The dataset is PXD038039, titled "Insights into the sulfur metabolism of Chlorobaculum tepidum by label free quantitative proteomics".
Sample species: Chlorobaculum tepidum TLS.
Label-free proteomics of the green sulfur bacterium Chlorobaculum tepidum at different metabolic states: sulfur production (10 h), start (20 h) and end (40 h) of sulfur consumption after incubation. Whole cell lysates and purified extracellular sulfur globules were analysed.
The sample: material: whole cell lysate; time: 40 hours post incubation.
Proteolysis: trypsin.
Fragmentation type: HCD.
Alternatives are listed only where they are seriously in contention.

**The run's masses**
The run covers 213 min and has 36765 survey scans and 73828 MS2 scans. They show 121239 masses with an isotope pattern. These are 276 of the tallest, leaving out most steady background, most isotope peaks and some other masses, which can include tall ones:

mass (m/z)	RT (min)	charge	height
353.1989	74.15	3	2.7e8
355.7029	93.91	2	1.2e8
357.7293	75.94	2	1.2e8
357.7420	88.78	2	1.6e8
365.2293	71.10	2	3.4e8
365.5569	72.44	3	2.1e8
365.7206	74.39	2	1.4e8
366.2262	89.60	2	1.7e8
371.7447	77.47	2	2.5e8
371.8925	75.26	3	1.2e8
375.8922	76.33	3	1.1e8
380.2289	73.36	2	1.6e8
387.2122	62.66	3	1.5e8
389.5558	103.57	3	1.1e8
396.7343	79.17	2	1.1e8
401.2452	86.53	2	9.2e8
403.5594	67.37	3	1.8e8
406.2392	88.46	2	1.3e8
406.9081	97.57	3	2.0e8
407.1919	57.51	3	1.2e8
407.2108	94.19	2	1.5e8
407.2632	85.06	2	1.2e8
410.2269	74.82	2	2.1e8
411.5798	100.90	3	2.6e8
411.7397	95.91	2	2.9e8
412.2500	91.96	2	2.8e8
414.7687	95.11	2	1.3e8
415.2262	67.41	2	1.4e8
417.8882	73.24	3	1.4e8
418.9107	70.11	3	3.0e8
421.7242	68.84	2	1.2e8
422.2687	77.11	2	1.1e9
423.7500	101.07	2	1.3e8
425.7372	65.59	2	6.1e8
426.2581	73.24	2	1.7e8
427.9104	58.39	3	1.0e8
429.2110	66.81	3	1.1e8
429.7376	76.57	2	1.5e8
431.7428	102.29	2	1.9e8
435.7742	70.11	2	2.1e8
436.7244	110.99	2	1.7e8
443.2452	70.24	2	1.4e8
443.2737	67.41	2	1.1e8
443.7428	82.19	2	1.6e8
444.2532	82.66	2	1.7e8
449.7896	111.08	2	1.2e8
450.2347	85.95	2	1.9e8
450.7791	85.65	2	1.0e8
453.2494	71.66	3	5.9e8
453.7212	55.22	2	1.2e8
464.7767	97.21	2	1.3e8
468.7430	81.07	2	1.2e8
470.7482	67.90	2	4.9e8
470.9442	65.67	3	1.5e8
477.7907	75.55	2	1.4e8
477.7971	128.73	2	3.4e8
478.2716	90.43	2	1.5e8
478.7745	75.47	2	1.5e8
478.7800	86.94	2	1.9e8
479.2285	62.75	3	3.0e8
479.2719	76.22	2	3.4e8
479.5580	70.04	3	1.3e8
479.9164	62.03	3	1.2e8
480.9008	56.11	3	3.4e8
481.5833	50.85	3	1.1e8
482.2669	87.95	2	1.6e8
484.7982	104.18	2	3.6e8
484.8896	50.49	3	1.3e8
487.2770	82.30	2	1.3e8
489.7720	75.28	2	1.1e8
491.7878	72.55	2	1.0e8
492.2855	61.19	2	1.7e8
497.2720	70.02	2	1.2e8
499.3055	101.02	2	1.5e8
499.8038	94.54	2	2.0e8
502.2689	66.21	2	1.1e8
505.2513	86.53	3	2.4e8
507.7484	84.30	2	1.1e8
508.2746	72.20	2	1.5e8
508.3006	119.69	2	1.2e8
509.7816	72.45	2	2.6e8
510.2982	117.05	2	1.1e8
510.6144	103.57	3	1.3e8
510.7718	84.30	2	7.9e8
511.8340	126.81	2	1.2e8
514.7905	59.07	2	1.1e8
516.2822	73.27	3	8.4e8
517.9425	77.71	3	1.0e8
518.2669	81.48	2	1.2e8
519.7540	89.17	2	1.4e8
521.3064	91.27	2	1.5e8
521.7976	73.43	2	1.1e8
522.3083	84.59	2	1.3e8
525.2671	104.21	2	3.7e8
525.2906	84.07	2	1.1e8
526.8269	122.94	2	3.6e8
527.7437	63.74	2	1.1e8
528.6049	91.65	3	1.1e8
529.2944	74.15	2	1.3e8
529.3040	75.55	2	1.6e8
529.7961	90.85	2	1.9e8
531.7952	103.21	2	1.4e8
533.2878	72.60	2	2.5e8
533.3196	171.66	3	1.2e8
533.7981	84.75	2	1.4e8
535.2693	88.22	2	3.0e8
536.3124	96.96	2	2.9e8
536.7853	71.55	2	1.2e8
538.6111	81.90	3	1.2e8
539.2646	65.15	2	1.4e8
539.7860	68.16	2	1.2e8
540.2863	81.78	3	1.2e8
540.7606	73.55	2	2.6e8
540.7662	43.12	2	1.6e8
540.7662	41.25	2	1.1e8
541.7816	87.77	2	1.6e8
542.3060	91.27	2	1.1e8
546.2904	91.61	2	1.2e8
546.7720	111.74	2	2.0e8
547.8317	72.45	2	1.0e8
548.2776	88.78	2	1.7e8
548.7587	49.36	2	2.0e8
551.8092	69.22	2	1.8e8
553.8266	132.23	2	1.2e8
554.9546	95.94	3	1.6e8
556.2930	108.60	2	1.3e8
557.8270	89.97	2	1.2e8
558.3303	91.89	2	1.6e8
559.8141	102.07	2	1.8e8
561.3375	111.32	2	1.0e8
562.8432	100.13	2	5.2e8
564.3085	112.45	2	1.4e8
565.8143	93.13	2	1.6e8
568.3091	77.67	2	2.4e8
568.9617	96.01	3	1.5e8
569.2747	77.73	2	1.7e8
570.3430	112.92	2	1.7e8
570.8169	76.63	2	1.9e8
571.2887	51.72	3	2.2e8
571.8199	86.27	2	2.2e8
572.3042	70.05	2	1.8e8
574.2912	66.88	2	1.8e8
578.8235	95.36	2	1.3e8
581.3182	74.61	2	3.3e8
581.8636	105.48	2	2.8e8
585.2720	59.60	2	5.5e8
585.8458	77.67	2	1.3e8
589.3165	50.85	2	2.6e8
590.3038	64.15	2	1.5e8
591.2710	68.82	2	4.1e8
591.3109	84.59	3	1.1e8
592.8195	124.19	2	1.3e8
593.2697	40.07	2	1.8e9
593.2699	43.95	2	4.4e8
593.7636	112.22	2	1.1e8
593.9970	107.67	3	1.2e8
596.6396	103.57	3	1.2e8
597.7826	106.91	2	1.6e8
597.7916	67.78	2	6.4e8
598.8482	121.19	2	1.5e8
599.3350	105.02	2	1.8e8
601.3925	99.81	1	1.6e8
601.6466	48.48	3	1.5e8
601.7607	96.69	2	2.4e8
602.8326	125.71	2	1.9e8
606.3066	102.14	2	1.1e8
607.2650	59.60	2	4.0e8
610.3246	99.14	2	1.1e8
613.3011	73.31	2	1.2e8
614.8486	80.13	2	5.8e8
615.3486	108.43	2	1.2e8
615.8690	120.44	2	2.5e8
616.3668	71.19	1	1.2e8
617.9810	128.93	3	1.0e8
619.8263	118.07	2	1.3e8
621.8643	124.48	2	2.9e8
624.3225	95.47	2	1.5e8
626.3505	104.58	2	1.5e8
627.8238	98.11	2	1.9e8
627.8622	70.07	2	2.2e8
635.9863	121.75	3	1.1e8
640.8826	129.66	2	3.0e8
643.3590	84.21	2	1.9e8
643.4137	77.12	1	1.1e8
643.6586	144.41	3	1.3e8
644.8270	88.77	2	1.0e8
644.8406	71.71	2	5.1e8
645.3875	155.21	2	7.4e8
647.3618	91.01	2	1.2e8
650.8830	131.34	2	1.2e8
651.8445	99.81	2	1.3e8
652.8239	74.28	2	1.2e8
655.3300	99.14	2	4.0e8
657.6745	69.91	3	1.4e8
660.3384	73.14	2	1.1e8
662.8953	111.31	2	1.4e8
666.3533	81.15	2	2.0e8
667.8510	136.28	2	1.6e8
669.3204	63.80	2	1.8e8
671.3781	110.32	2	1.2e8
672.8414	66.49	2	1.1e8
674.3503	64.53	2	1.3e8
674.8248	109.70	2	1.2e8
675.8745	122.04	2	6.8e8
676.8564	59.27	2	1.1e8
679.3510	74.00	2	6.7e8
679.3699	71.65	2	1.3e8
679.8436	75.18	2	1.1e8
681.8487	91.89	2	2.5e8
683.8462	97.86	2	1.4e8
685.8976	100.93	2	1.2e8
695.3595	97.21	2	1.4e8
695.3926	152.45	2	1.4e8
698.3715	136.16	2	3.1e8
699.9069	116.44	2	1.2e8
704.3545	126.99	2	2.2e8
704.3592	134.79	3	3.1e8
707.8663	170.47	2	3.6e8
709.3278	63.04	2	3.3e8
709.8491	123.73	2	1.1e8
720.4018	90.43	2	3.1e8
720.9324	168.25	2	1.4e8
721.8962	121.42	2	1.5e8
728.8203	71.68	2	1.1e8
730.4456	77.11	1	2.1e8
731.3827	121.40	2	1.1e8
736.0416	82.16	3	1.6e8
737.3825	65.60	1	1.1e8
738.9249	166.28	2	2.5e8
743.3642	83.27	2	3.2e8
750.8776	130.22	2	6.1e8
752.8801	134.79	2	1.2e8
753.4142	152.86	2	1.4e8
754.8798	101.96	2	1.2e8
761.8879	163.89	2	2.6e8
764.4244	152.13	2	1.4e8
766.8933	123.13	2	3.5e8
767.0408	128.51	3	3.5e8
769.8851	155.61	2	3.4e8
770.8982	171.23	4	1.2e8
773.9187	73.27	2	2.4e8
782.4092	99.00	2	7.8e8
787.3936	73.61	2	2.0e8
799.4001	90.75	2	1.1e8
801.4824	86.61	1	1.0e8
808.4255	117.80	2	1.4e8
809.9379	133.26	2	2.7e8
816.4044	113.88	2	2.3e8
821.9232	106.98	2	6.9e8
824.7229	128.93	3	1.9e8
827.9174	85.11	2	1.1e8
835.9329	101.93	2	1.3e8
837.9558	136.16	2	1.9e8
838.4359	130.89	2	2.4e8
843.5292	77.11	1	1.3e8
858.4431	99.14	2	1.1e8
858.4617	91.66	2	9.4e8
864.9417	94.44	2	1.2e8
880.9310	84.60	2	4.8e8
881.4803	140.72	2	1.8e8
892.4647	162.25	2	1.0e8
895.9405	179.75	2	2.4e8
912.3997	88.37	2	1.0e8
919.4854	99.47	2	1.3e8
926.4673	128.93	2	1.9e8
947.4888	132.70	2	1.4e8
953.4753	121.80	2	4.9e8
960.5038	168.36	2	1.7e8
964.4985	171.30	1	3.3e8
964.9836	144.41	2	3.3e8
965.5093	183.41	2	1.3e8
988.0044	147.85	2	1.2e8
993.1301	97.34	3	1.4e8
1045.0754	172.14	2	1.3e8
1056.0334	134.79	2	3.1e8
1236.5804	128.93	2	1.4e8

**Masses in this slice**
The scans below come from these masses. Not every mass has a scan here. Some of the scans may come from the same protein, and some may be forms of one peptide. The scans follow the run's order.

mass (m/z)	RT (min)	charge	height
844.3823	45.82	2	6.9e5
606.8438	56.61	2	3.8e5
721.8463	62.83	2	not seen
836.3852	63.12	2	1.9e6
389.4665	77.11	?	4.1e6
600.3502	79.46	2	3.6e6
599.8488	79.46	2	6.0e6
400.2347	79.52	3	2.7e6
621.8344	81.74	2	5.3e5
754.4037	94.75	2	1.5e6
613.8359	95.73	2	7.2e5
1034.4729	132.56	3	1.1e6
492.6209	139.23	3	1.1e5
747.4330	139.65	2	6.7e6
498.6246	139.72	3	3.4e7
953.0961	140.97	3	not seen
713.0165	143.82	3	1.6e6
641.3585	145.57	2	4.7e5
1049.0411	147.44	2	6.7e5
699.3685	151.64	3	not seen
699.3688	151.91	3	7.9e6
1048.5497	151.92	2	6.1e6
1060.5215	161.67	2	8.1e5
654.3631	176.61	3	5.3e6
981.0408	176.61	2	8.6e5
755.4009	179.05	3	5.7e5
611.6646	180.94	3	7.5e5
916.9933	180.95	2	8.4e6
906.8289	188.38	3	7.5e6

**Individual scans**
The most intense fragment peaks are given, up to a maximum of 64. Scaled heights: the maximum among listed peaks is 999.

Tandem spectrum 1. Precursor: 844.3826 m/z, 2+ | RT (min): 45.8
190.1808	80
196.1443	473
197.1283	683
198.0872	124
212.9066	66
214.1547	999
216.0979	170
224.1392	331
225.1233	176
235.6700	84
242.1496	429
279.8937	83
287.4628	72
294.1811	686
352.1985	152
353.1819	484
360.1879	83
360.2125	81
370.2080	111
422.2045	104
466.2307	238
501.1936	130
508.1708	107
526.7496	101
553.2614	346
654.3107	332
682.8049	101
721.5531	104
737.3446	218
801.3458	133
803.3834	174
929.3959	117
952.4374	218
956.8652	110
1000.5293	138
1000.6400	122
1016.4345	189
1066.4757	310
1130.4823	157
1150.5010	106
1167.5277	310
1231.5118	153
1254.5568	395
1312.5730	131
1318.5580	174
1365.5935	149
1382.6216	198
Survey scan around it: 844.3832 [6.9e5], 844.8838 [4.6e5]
First choice: QIQSTNSQM[Oxidation]TSGDFK
Match confidence: near certain, 99%
Fragment ions: 294.18 (y2); 466.23 (y4); 553.26 (y5); 654.31 (y6); 801.35 (y7); 929.40 (y8); 1016.43 (y9); 1130.48 (y10); 1318.56 (y12); 242.15 (b2); 370.21 (b3); 737.34 (y7-CH4SO); 952.44 (y9-CH4SO); 1066.48 (y10-CH4SO); 1167.53 (y11-CH4SO); 1254.56 (y12-CH4SO); 1382.62 (y13-CH4SO); 224.14 (b2-H2O); 225.12 (b2-NH3); 352.20 (b3-H2O); 353.18 (b3-NH3); 214.15 (a2); 198.09 (int QS-H2O); 216.10 (int QS)

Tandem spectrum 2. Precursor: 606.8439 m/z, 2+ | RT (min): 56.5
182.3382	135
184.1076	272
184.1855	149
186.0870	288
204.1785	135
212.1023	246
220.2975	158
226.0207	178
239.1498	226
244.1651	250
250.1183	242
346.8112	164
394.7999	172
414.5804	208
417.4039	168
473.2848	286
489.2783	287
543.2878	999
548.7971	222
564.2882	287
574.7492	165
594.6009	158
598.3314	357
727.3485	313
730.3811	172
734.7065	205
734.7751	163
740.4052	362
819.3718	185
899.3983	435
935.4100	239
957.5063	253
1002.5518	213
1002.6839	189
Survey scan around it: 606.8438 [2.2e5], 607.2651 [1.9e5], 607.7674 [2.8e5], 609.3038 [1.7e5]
First choice: VRAGVQEIANR
Match confidence: likely, 75%
Fragment ions: 473.28 (y4); 730.38 (y6); 957.51 (y9); 740.41 (b7); 548.80 (y10-NH3++); 239.15 (b2-NH3); 598.33 (precursor-NH3++)

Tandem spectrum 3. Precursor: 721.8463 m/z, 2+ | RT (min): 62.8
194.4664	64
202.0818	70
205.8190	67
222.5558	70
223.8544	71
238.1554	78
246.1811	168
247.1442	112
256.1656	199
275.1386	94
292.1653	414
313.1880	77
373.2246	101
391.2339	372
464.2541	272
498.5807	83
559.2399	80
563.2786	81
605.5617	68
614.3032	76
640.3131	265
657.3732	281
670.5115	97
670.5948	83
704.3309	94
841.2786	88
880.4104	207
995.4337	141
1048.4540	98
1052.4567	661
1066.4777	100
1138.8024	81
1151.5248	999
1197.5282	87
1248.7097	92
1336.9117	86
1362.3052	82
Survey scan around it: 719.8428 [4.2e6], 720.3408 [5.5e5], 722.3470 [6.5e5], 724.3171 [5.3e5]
First choice: YKVGDSAEESMVK
Match confidence: near certain, 99%
Fragment ions: 246.18 (y2); 464.25 (y4); 880.41 (y8); 995.43 (y9); 1052.46 (y10); 1151.52 (y11); 640.31 (y12++); 292.17 (b2); 391.23 (b3); 563.28 (b5); 1066.48 (b10); 275.14 (b2-NH3); 373.22 (b3-H2O); 704.33 (b7-NH3); 1048.45 (b10-H2O)

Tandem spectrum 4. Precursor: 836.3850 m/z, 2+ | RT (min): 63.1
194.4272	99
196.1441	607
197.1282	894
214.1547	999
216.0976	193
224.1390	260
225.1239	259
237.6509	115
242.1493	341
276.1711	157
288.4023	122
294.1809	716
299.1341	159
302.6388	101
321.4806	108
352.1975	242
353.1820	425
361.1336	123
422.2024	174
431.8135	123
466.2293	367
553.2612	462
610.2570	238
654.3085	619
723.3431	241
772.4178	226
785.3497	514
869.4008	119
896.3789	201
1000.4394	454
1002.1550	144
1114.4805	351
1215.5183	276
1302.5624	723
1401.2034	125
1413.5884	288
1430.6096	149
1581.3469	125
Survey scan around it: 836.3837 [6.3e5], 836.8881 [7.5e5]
Against scan 1, this peptide measures about 16.00 Da lighter. The peaks in common include that scan's b2, y2, y4, y5 and y6. Shifted by that mass: scan 1's y7 to 785.35, y9 to 1000.44, y10 to 1114.48, y12 to 1302.56.
First choice: QIQSTNSQMTSGDFK
Match confidence: near certain, 99%
Fragment ions: 294.18 (y2); 466.23 (y4); 553.26 (y5); 654.31 (y6); 785.35 (y7); 1000.44 (y9); 1114.48 (y10); 1302.56 (y12); 1430.61 (y13); 242.15 (b2); 276.17 (y2-H2O); 896.38 (y8-NH3); 1413.59 (y13-NH3); 224.14 (b2-H2O); 225.12 (b2-NH3); 352.20 (b3-H2O); 353.18 (b3-NH3); 214.15 (a2); 216.10 (int QS); 361.13 (int TSGD)

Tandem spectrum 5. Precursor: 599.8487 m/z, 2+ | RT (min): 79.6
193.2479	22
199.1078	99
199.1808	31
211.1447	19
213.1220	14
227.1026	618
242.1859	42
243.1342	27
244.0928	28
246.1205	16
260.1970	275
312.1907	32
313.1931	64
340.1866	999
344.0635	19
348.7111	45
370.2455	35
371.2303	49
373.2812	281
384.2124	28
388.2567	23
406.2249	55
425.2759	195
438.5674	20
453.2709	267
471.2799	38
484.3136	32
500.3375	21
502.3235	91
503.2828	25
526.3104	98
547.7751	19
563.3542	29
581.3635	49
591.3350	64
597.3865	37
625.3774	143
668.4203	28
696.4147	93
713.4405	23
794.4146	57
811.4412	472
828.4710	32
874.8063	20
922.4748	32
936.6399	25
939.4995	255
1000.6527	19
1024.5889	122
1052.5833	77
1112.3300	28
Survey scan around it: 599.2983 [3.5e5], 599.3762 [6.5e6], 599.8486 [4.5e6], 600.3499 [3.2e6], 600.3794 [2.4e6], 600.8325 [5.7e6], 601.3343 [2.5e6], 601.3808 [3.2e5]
First choice: RIAANVADQLK
Match confidence: near certain, 99%
Fragment ions: 260.20 (y2); 388.26 (y3); 503.28 (y4); 526.31 (b5); 625.38 (b6); 313.19 (b6++); 696.41 (b7); 348.71 (b7++); 811.44 (b8); 406.22 (b8++); 939.50 (b9); 1052.58 (b10); 242.19 (y2-H2O); 370.25 (y3-H2O); 371.23 (y3-NH3); 794.41 (b8-NH3); 922.47 (b9-NH3); 597.39 (a6); 668.42 (a7); 1024.59 (a10); 591.34 (precursor-NH3++)

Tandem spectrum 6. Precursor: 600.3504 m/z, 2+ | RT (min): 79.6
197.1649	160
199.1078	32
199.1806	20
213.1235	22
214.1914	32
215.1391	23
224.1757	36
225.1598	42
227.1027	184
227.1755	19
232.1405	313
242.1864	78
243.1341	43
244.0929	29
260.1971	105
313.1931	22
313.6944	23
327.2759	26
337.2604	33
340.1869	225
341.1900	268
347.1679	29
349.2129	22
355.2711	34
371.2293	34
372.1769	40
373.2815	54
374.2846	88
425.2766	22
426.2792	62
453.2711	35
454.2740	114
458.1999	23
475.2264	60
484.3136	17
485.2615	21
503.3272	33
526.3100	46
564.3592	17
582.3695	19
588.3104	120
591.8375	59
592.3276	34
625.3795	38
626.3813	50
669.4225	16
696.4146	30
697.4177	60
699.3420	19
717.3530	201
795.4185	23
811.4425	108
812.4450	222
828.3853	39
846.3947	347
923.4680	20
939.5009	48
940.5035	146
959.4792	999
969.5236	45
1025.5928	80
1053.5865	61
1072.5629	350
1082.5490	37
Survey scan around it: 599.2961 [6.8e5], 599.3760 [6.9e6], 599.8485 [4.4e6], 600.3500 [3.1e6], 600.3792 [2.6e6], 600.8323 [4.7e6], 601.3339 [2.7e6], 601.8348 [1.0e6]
First choice: RIAANVADQLK isolated at M+1
Match confidence: likely, 70%
Fragment ions: 260.20 (y2); 526.31 (b5); 625.38 (b6); 313.19 (b6++); 696.41 (b7); 811.44 (b8); 939.50 (b9); 242.19 (y2-H2O); 371.23 (y3-NH3); 313.69 (b6++ M+1); 626.38 (b6 M+1); 697.42 (b7 M+1); 812.45 (b8 M+1); 940.50 (b9 M+1)

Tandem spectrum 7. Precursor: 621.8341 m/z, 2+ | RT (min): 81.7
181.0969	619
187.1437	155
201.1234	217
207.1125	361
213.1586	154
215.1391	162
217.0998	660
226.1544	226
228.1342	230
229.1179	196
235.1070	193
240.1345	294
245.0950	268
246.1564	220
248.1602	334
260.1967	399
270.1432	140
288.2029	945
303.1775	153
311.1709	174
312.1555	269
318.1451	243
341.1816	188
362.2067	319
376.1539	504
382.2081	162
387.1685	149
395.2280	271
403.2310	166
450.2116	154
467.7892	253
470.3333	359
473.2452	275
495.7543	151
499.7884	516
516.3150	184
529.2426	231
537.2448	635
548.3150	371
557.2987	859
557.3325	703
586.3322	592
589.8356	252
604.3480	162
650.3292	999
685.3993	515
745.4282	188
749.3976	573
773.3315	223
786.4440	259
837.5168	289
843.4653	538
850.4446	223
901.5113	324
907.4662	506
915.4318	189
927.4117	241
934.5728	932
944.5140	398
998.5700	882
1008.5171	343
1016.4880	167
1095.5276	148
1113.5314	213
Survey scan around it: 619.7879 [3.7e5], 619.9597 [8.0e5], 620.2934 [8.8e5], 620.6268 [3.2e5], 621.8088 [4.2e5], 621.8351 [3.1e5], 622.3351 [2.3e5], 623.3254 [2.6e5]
First choice: M[Oxidation]PPGVQM[Oxidation]PLIK
Match confidence: near certain, 99%
Fragment ions: 260.20 (y2); 470.33 (y4); 745.43 (y6); 901.51 (y8); 998.57 (y9); 499.79 (y9++); 548.32 (y10++); 245.10 (b2); 773.33 (b7); 837.52 (y8-CH4SO); 934.57 (y9-CH4SO); 467.79 (y9-CH4SO++); 516.32 (y10-CH4SO++); 181.10 (b2-CH4SO); 217.10 (a2); 589.84 (precursor-CH4SO++)

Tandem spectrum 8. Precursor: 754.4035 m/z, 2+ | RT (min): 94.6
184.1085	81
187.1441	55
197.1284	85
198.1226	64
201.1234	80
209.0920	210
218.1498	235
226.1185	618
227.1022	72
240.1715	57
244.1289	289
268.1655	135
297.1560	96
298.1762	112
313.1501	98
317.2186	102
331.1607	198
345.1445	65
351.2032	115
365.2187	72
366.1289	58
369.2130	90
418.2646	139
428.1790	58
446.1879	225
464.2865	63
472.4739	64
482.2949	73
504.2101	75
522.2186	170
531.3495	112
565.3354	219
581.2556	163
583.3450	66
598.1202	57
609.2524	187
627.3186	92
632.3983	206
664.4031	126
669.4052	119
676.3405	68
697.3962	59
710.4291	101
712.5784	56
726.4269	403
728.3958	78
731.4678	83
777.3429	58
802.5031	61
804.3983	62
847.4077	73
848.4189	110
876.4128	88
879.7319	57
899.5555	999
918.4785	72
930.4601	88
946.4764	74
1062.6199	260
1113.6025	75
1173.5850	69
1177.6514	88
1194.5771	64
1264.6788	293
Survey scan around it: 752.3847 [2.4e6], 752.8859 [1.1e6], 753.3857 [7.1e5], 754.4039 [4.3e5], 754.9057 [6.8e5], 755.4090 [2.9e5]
First choice: DKSDYPAVTLTVAK
Match confidence: near certain, 99%
Fragment ions: 218.15 (y2); 317.22 (y3); 418.26 (y4); 531.35 (y5); 632.40 (y6); 731.47 (y7); 802.50 (y8); 899.56 (y9); 1062.62 (y10); 1177.65 (y11); 1264.68 (y12); 244.13 (b2); 331.16 (b3); 446.19 (b4); 609.25 (b5); 777.34 (b7); 876.41 (b8); 201.12 (y2-NH3); 226.12 (b2-H2O); 227.10 (b2-NH3); 313.15 (b3-H2O); 428.18 (b4-H2O); 1173.59 (b11-H2O); 581.26 (a5); 848.42 (a8); 268.17 (int PAV); 366.13 (int SDY); 369.21 (int PAVT); 482.29 (int PAVTL); 583.35 (int PAVTLT)

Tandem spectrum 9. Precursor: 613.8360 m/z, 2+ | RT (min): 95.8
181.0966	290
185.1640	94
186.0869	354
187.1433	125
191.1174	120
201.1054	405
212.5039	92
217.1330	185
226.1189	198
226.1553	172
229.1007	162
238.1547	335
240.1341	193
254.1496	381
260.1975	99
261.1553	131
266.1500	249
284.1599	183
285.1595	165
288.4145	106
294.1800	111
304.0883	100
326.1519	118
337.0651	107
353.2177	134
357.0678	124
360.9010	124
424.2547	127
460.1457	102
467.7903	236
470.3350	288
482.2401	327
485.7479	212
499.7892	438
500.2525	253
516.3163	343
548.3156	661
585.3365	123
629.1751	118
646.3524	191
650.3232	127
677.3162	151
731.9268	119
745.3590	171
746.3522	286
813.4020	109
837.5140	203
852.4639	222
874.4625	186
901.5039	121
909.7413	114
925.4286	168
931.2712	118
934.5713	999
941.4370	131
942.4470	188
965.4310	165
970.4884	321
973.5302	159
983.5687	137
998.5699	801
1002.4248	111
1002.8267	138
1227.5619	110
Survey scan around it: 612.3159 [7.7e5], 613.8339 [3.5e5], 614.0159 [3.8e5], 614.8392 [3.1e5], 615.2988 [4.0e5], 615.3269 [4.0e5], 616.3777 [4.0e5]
Relative to scan 7, this peptide measures about 16.00 Da lighter. Recurring here: that scan's y2, y4, y9, y9++ and y10++. Moved by the same mass: that scan's b2 to 229.10.
First choice: MPPGVQM[Oxidation]PLIK
Match confidence: near certain, 99%
Fragment ions: 260.20 (y2); 470.34 (y4); 998.57 (y9); 499.79 (y9++); 548.32 (y10++); 229.10 (b2); 326.15 (b3); 482.24 (b5); 837.51 (y8-CH4SO); 934.57 (y9-CH4SO); 467.79 (y9-CH4SO++); 516.32 (y10-CH4SO++); 201.11 (a2); 254.15 (int PGV)

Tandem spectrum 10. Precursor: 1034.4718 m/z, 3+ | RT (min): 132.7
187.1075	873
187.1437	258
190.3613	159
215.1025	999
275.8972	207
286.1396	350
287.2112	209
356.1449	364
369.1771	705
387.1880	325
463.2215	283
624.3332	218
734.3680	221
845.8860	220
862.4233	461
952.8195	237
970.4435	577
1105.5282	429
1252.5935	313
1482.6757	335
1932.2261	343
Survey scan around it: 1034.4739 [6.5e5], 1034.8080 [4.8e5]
First choice: DVATITDGPEEVNNYTEFGWGAASGEKDK isolated at M+1
Match confidence: very likely, 85%
Fragment ions: 734.37 (y7); 862.42 (y9); 1105.53 (y11); 1252.59 (y12); 1482.68 (y14); 215.10 (b2); 286.14 (b3); 387.19 (b4); 369.18 (b4-H2O); 187.11 (a2); 356.14 (int PEE)

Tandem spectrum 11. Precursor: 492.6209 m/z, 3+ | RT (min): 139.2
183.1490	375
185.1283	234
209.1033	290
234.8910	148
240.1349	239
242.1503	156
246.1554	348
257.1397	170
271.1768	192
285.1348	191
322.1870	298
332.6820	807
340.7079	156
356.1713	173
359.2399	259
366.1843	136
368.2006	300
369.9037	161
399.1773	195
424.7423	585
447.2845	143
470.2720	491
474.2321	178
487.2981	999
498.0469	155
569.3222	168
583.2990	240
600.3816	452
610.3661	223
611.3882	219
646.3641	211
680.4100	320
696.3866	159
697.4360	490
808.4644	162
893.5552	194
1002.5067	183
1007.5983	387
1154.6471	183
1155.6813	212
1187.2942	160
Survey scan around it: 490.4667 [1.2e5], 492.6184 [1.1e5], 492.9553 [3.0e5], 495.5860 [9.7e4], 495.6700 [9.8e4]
First choice: LAHFNIT[Dehydrated]PLQIAR
Match confidence: very likely, 90%
Fragment ions: 246.16 (y2); 359.24 (y3); 487.30 (y4); 600.38 (y5); 697.44 (y6); 893.56 (y8); 447.28 (y8++); 1007.60 (y9); 646.36 (y11++); 185.13 (b2); 322.19 (b3); 583.30 (b5); 696.39 (b6); 470.27 (y4-NH3); 680.41 (y6-NH3); 340.71 (y6-NH3++); 569.32 (y10-NH3++); 209.10 (int AH); 242.15 (int LQ); 257.14 (int HF-CO); 285.13 (int HF); 356.17 (int AHF); 399.18 (int HFN)

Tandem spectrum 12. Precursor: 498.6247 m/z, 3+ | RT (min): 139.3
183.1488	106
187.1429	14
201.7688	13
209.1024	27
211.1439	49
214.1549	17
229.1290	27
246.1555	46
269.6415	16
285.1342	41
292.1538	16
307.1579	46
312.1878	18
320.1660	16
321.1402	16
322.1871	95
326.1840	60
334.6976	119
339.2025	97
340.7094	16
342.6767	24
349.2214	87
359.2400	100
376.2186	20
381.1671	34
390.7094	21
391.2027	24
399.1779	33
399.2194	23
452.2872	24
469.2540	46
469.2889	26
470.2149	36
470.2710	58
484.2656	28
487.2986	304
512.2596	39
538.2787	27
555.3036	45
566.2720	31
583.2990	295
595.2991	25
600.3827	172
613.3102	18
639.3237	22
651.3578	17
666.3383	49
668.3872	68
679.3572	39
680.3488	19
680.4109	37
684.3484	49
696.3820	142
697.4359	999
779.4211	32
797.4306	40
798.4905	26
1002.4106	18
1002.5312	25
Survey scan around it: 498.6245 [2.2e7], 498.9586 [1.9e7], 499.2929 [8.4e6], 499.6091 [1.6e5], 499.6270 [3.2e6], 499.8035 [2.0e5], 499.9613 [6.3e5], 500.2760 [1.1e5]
Against scan 11, the neutral mass is about 18.01 Da heavier. Recurring here: that scan's b3, b5, b6, y2, y3, y4, y5 and y6.
First choice: LAHFNITPLQIAR
Match confidence: near certain, 99%
Fragment ions: 246.16 (y2); 359.24 (y3); 487.30 (y4); 600.38 (y5); 697.44 (y6); 349.22 (y6++); 798.49 (y7); 322.19 (b3); 469.25 (b4); 583.30 (b5); 292.15 (b5++); 696.38 (b6); 797.43 (b7); 399.22 (b7++); 229.13 (y2-NH3); 469.29 (y4-H2O); 470.27 (y4-NH3); 680.41 (y6-NH3); 340.71 (y6-NH3++); 566.27 (b5-NH3); 679.36 (b6-NH3); 779.42 (b7-H2O); 390.71 (b7-NH3++); 555.30 (a5); 668.39 (a6); 183.15 (int PL-CO); 209.10 (int AH); 211.14 (int PL); 285.13 (int HF); 339.20 (int PLQ); 399.18 (int HFN); 452.29 (int PLQI); 470.21 (int AHFN); 512.26 (int HFNI)

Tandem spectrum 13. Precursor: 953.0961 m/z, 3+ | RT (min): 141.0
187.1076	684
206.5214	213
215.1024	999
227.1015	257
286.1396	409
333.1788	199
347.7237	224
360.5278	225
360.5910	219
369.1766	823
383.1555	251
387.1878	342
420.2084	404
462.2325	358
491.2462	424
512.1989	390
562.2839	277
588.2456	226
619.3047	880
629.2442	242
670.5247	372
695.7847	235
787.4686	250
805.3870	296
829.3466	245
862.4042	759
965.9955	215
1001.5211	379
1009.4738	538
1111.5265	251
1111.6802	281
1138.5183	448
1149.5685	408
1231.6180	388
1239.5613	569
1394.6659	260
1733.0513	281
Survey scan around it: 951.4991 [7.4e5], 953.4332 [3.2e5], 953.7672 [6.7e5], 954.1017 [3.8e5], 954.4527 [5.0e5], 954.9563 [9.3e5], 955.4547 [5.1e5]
First choice: DVATITDGPEEVNNYTEFGWGAASGEK
Match confidence: near certain, 99%
Fragment ions: 333.18 (y3); 420.21 (y4); 491.25 (y5); 562.28 (y6); 619.30 (y7); 805.39 (y8); 862.40 (y9); 1009.47 (y10); 1138.52 (y11); 1239.56 (y12); 215.10 (b2); 286.14 (b3); 387.19 (b4); 369.18 (b4-H2O); 187.11 (a2); 227.10 (int PE)

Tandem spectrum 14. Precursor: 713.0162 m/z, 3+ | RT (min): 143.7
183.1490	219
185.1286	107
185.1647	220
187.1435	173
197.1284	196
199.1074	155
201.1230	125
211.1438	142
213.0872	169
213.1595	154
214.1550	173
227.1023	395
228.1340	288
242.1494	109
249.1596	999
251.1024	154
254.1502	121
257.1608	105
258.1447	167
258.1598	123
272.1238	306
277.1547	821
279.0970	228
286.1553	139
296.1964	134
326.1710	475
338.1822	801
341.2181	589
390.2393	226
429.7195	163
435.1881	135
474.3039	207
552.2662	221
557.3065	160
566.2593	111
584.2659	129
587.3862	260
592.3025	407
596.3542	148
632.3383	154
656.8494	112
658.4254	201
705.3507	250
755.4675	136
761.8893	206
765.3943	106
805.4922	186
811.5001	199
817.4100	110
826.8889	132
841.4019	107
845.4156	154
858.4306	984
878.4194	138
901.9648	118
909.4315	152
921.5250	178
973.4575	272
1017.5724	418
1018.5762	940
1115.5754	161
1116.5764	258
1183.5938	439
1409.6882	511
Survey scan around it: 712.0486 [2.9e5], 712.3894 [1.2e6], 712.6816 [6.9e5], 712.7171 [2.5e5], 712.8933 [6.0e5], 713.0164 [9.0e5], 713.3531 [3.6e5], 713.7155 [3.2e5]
First choice: GVDYVYSTSM[Oxidation]PDFALVTVR isolated at M+1
Match confidence: very likely, 90%
Fragment ions: 474.30 (y4); 587.39 (y5); 658.43 (y6); 805.49 (y7); 1017.57 (y9); 272.12 (b3); 435.19 (b4); 257.16 (y2-NH3); 1018.58 (y9 M+1)

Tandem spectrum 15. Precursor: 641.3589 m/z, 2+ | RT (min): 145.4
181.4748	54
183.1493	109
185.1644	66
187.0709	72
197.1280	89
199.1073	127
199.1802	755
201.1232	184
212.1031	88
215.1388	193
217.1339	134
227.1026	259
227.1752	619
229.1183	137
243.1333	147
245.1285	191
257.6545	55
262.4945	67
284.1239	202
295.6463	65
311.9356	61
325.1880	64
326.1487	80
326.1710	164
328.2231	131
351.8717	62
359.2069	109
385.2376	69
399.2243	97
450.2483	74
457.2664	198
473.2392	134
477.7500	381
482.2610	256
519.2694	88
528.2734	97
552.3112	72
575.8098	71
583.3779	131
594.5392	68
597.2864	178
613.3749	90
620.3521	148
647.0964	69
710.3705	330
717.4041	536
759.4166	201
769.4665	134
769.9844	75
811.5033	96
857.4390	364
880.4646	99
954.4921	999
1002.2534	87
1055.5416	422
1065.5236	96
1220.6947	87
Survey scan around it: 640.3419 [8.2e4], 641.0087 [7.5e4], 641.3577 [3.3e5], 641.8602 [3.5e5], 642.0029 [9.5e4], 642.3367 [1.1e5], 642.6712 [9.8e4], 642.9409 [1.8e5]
First choice: ILTPFIDSTFK
Match confidence: near certain, 99%
Fragment ions: 482.26 (y4); 597.29 (y5); 710.37 (y6); 857.44 (y7); 954.49 (y8); 477.75 (y8++); 1055.54 (y9); 528.27 (y9++); 227.18 (b2); 328.22 (b3); 519.27 (y9-H2O++); 575.81 (y10-H2O++); 199.18 (a2); 197.13 (int LT-H2O); 199.11 (int TP); 201.12 (int ID-CO); 215.14 (int LT); 217.13 (int PF-CO); 229.12 (int ID); 245.13 (int PF); 473.24 (int PFID)

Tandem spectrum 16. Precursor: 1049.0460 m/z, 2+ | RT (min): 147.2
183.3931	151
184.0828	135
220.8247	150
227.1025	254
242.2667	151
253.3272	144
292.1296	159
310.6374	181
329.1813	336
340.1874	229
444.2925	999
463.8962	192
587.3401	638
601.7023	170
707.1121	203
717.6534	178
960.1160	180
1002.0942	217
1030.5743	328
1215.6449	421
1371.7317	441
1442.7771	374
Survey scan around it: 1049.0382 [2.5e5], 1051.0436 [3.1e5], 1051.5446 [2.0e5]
First choice: SIQYYAGVNAPINFN[Deamidated]GLVR
Match confidence: very likely, 90%
Fragment ions: 444.29 (y4); 1030.57 (y9); 1215.64 (y11); 1371.73 (y13); 1442.78 (y14); 329.18 (b3); 292.13 (int QY)

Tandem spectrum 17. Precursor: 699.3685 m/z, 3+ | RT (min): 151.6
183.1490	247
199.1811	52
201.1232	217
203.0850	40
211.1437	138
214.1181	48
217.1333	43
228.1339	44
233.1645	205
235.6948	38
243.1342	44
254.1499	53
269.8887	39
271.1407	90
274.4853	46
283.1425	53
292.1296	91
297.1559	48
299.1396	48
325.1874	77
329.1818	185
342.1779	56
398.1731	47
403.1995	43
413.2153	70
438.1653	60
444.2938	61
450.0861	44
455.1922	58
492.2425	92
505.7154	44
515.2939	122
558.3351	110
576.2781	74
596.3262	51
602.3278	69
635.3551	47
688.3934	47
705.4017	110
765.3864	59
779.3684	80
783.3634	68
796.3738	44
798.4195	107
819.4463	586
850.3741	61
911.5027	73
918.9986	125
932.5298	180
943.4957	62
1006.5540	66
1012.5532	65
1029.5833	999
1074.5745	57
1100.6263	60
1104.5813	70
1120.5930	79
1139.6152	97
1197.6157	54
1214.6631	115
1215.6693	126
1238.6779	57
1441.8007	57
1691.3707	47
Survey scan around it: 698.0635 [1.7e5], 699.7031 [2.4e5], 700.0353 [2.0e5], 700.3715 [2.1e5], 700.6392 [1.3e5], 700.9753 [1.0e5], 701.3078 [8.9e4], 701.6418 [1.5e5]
Compared with scan 16, this peptide measures about 0.99 Da lighter. The peaks in common include that scan's b3 and y4. Shifted by that mass: scan 16's y9 to 1029.58, y11 to 1214.66, y14 to 1441.80.
First choice: SIQYYAGVNAPINFNGLVR
Match confidence: near certain, 99%
Fragment ions: 444.29 (y4); 558.34 (y5); 705.40 (y6); 819.45 (y7); 932.53 (y8); 1029.58 (y9); 515.29 (y9++); 1100.63 (y10); 1214.66 (y11); 1441.80 (y14); 201.12 (b2); 329.18 (b3); 492.24 (b4); 783.36 (b7); 1012.55 (y9-NH3); 183.15 (int PI-CO); 211.14 (int PI); 214.12 (int VN); 228.13 (int IN); 271.14 (int GVN); 292.13 (int QY); 325.19 (int PIN); 342.18 (int AGVN); 398.17 (int YYA); 455.19 (int QYY); 1215.67 (y11 M+1)
Probable second peptide in the scan: LFGGGDALKVDLITTAVGHGR (3+, m/z 699.72): 596.33 (y6); 798.42 (y8); 911.50 (y9); 1139.62 (y11); 1238.68 (y12)

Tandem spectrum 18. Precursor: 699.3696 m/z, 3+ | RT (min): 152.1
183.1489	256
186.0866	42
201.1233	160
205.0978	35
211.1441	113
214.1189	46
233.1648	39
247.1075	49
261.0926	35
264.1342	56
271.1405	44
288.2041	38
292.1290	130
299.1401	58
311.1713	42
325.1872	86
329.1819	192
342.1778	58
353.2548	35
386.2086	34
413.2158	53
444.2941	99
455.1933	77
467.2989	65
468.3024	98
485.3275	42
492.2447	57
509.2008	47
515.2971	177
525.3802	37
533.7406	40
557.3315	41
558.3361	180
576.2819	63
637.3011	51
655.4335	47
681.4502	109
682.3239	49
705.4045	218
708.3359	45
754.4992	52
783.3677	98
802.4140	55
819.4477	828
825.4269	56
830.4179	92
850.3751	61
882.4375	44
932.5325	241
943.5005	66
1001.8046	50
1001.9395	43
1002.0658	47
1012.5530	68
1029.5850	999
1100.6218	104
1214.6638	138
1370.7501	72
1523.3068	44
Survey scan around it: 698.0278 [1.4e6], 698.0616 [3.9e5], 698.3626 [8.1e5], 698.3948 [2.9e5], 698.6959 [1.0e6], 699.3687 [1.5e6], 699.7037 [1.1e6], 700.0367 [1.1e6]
Same precursor as scan 17. The peaks in common include that scan's y5, y6, y7, y8, y9, y9++, y10 and y11.
First choice: SIQYYAGVNAPINFNGLVR
Match confidence: near certain, 99%
Fragment ions: 444.29 (y4); 558.34 (y5); 705.40 (y6); 819.45 (y7); 932.53 (y8); 1029.59 (y9); 515.30 (y9++); 1100.62 (y10); 1214.66 (y11); 1370.75 (y13); 201.12 (b2); 329.18 (b3); 492.24 (b4); 783.37 (b7); 882.44 (b8); 802.41 (y7-NH3); 1012.55 (y9-NH3); 311.17 (b3-H2O); 637.30 (b5-H2O); 708.34 (b6-H2O); 183.15 (int PI-CO); 186.09 (int NA); 211.14 (int PI); 214.12 (int VN); 264.13 (int QY-CO); 271.14 (int GVN); 292.13 (int QY); 325.19 (int PIN); 342.18 (int AGVN); 455.19 (int QYY)

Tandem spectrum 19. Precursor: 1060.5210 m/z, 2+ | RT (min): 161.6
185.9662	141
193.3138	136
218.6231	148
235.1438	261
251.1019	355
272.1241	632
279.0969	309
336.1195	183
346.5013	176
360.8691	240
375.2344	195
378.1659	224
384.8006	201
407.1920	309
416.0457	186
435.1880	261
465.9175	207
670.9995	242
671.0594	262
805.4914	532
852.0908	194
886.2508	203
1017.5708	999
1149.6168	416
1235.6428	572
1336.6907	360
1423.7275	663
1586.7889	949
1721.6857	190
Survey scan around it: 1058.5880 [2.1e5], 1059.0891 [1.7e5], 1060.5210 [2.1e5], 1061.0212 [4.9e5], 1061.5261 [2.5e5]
First choice: GVDYVYSTSMPDFALVTVR
Match confidence: near certain, 99%
Fragment ions: 375.23 (y3); 805.49 (y7); 1017.57 (y9); 1235.64 (y11); 1336.69 (y12); 1423.73 (y13); 1586.79 (y14); 272.12 (b3); 435.19 (b4); 407.19 (a4); 251.10 (int YS); 279.10 (int DY); 378.17 (int VDY)

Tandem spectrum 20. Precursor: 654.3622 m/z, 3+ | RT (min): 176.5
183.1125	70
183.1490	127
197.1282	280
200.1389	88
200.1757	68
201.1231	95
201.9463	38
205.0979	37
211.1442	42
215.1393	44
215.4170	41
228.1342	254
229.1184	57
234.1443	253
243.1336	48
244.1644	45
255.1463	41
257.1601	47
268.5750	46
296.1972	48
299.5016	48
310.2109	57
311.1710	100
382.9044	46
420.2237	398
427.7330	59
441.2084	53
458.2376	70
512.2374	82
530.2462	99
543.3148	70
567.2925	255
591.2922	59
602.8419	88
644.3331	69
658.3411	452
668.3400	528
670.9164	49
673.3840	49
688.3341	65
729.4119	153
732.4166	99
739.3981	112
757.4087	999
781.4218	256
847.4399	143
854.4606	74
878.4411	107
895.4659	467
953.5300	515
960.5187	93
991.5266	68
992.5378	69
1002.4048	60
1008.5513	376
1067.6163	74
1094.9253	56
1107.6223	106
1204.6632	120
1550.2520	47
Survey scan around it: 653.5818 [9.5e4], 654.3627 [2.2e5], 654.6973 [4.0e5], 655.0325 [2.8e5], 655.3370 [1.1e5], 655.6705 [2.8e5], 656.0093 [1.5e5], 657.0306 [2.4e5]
First choice: KVSIDDVPVLNLTFWSK
Match confidence: near certain, 99%
Fragment ions: 234.14 (y2); 420.22 (y3); 567.29 (y4); 668.34 (y5); 781.42 (y6); 895.47 (y7); 1008.55 (y8); 1107.62 (y9); 1204.66 (y10); 602.84 (y10++); 543.31 (b5); 658.34 (b6); 757.41 (b7); 854.46 (b8); 427.73 (b8++); 953.53 (b9); 878.44 (y7-NH3); 991.53 (y8-NH3); 211.14 (b2-NH3); 739.40 (b7-H2O); 200.18 (a2); 729.41 (a7); 183.11 (int SI-H2O); 197.13 (int VP); 201.12 (int SI); 215.14 (int LT); 229.12 (int ID); 296.20 (int VPV); 310.21 (int PVL); 992.54 (y8-NH3 M+1)
Probable second peptide in the scan: INM[Oxidation]LEAVSELDETLLEK (3+, m/z 655.00): 228.13 (b2); 688.33 (b6); 732.42 (y6); 847.44 (y7); 960.52 (y8)

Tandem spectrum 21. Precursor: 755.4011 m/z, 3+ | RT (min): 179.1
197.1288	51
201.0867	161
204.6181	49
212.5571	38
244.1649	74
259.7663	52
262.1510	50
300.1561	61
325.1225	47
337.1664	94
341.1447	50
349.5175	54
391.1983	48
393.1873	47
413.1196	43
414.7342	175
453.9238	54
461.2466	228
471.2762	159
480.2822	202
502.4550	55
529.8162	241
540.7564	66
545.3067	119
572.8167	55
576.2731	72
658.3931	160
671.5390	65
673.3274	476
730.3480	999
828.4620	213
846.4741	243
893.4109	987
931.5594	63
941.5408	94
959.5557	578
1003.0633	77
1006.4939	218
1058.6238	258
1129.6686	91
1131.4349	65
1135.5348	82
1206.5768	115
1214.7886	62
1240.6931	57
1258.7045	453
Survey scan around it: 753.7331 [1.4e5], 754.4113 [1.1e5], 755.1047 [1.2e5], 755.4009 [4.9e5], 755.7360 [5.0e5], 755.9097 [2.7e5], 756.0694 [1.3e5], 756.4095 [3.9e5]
First choice: PPGPPVLSTIVAEIYGPDQASR
Match confidence: near certain, 99%
Fragment ions: 262.15 (y2); 461.25 (y4); 576.27 (y5); 673.33 (y6); 337.17 (y6++); 730.35 (y7); 893.41 (y8); 1006.49 (y9); 1135.53 (y10); 1206.58 (y11); 545.31 (b6); 658.39 (b7); 846.47 (b9); 959.56 (b10); 1058.62 (b11); 1129.67 (b12); 1258.70 (b13); 828.46 (b9-H2O); 941.54 (b10-H2O); 1240.69 (b13-H2O); 931.56 (a10); 197.13 (int PV); 201.09 (int AE); 300.16 (int VAE); 341.14 (int PDQ)

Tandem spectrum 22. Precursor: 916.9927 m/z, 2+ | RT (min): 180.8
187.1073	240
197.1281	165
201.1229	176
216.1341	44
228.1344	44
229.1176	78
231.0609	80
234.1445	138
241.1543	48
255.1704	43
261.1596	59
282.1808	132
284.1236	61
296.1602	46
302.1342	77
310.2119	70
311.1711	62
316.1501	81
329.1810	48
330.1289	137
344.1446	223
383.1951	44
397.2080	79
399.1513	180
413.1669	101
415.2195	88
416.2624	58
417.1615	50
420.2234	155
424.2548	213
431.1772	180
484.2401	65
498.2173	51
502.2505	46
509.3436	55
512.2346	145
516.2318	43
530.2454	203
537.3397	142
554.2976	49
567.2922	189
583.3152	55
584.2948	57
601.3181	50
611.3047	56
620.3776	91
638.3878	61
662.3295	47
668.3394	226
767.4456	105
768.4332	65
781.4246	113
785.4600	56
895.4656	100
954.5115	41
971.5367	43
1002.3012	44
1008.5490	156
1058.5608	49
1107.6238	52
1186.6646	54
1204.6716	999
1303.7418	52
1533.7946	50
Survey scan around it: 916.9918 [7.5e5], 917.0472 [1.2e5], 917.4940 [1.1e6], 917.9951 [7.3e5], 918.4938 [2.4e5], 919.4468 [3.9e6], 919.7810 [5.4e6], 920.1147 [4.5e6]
Relative to scan 20, the neutral mass is about 128.09 Da lighter. Recurring here: that scan's y3, y4, y5, y6, y7, y8, y9 and y10. Moved by the same mass: scan 20's b5 to 415.22 (b4 here), b6 to 530.25 (b5 here).
First choice: VSIDDVPVLNLTFWSK
Match confidence: near certain, 99%
Fragment ions: 234.14 (y2); 420.22 (y3); 567.29 (y4); 668.34 (y5); 781.42 (y6); 895.47 (y7); 1008.55 (y8); 1107.62 (y9); 1204.67 (y10); 1303.74 (y11); 1533.79 (y13); 187.11 (b2); 415.22 (b4); 530.25 (b5); 216.13 (y2-H2O); 1186.66 (y10-H2O); 282.18 (b3-H2O); 397.21 (b4-H2O); 512.23 (b5-H2O); 611.30 (b6-H2O); 502.25 (a5); 197.13 (int VP); 201.12 (int SI); 228.13 (int LN); 229.12 (int ID); 231.06 (int DD); 310.21 (int PVL); 311.17 (int NLT-H2O); 316.15 (int SID); 329.18 (int NLT); 330.13 (int DDV); 344.14 (int IDD); 424.25 (int PVLN); 431.18 (int SIDD); 537.34 (int PVLNL); 638.39 (int PVLNLT)

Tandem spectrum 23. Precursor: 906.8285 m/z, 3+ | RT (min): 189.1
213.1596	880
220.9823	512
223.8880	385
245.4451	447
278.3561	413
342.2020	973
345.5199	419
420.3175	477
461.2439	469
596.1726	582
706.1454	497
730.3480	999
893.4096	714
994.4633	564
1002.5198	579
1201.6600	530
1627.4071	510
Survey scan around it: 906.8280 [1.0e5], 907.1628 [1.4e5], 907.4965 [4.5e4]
Relative to scan 21, this peptide measures about 454.28 Da heavier. Shared peaks include scan 21's y4, y7 and y8.
First choice: IVEIPPGPPVLSTIVAEIYGPDQASR
Match confidence: toss-up, 60%
Fragment ions: 461.24 (y4); 730.35 (y7); 893.41 (y8); 213.16 (b2); 342.20 (b3)

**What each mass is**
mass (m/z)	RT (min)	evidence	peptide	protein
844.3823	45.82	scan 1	QIQSTNSQM[Oxidation]TSGDFK	AcrB/AcrD/AcrF family protein (Q8KAV4)
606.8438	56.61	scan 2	VRAGVQEIANR (uncertain)	AcrB/AcrD/AcrF family protein (Q8KAV4), if the peptide is right
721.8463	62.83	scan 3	YKVGDSAEESMVK	AcrB/AcrD/AcrF family protein (Q8KAV4)
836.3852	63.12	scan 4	QIQSTNSQMTSGDFK	AcrB/AcrD/AcrF family protein (Q8KAV4)
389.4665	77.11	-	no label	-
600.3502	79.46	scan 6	RIAANVADQLK isolated at M+1 (uncertain)	AcrB/AcrD/AcrF family protein (Q8KAV4), if the peptide is right
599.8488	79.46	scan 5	RIAANVADQLK	AcrB/AcrD/AcrF family protein (Q8KAV4)
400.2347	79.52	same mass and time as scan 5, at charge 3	RIAANVADQLK	AcrB/AcrD/AcrF family protein (Q8KAV4)
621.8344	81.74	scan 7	M[Oxidation]PPGVQM[Oxidation]PLIK	AcrB/AcrD/AcrF family protein (Q8KAV4)
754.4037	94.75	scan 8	DKSDYPAVTLTVAK	AcrB/AcrD/AcrF family protein (Q8KAV4)
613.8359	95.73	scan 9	MPPGVQM[Oxidation]PLIK	AcrB/AcrD/AcrF family protein (Q8KAV4)
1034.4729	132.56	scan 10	DVATITDGPEEVNNYTEFGWGAASGEKDK isolated at M+1	AcrB/AcrD/AcrF family protein (Q8KAV4)
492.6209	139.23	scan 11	LAHFNIT[Dehydrated]PLQIAR	AcrB/AcrD/AcrF family protein (Q8KAV4)
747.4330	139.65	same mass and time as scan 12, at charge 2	LAHFNITPLQIAR	AcrB/AcrD/AcrF family protein (Q8KAV4)
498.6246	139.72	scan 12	LAHFNITPLQIAR	AcrB/AcrD/AcrF family protein (Q8KAV4)
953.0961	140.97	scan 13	DVATITDGPEEVNNYTEFGWGAASGEK	AcrB/AcrD/AcrF family protein (Q8KAV4)
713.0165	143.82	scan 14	GVDYVYSTSM[Oxidation]PDFALVTVR isolated at M+1	AcrB/AcrD/AcrF family protein (Q8KAV4)
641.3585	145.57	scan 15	ILTPFIDSTFK	AcrB/AcrD/AcrF family protein (Q8KAV4)
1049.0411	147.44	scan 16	SIQYYAGVNAPINFN[Deamidated]GLVR	AcrB/AcrD/AcrF family protein (Q8KAV4)
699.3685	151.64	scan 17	SIQYYAGVNAPINFNGLVR	AcrB/AcrD/AcrF family protein (Q8KAV4)
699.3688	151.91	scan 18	SIQYYAGVNAPINFNGLVR	AcrB/AcrD/AcrF family protein (Q8KAV4)
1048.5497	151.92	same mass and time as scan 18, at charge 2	SIQYYAGVNAPINFNGLVR	AcrB/AcrD/AcrF family protein (Q8KAV4)
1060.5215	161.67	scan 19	GVDYVYSTSMPDFALVTVR	AcrB/AcrD/AcrF family protein (Q8KAV4)
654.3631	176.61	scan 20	KVSIDDVPVLNLTFWSK	AcrB/AcrD/AcrF family protein (Q8KAV4)
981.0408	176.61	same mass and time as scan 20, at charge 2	KVSIDDVPVLNLTFWSK	AcrB/AcrD/AcrF family protein (Q8KAV4)
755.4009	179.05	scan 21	PPGPPVLSTIVAEIYGPDQASR	AcrB/AcrD/AcrF family protein (Q8KAV4)
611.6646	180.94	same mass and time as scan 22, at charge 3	VSIDDVPVLNLTFWSK	AcrB/AcrD/AcrF family protein (Q8KAV4)
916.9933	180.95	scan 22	VSIDDVPVLNLTFWSK	AcrB/AcrD/AcrF family protein (Q8KAV4)
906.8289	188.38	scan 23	IVEIPPGPPVLSTIVAEIYGPDQASR (uncertain)	AcrB/AcrD/AcrF family protein (Q8KAV4), if the peptide is right

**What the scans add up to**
- Scans 1, 3, 4, 5, 7, 8, 9, 10, 11, 12, 13, 14, 15, 16, 17, 18, 19, 20, 21 and 22: 14 peptides of AcrB/AcrD/AcrF family protein (CT2047, Q8KAV4). These scans cover residues 81-112, 124-151, 160-170, 197-224, 261-301, 529-539, 610-628 and 683-704 of its 1077 residues. Scans 2, 6 and 23 may belong here too.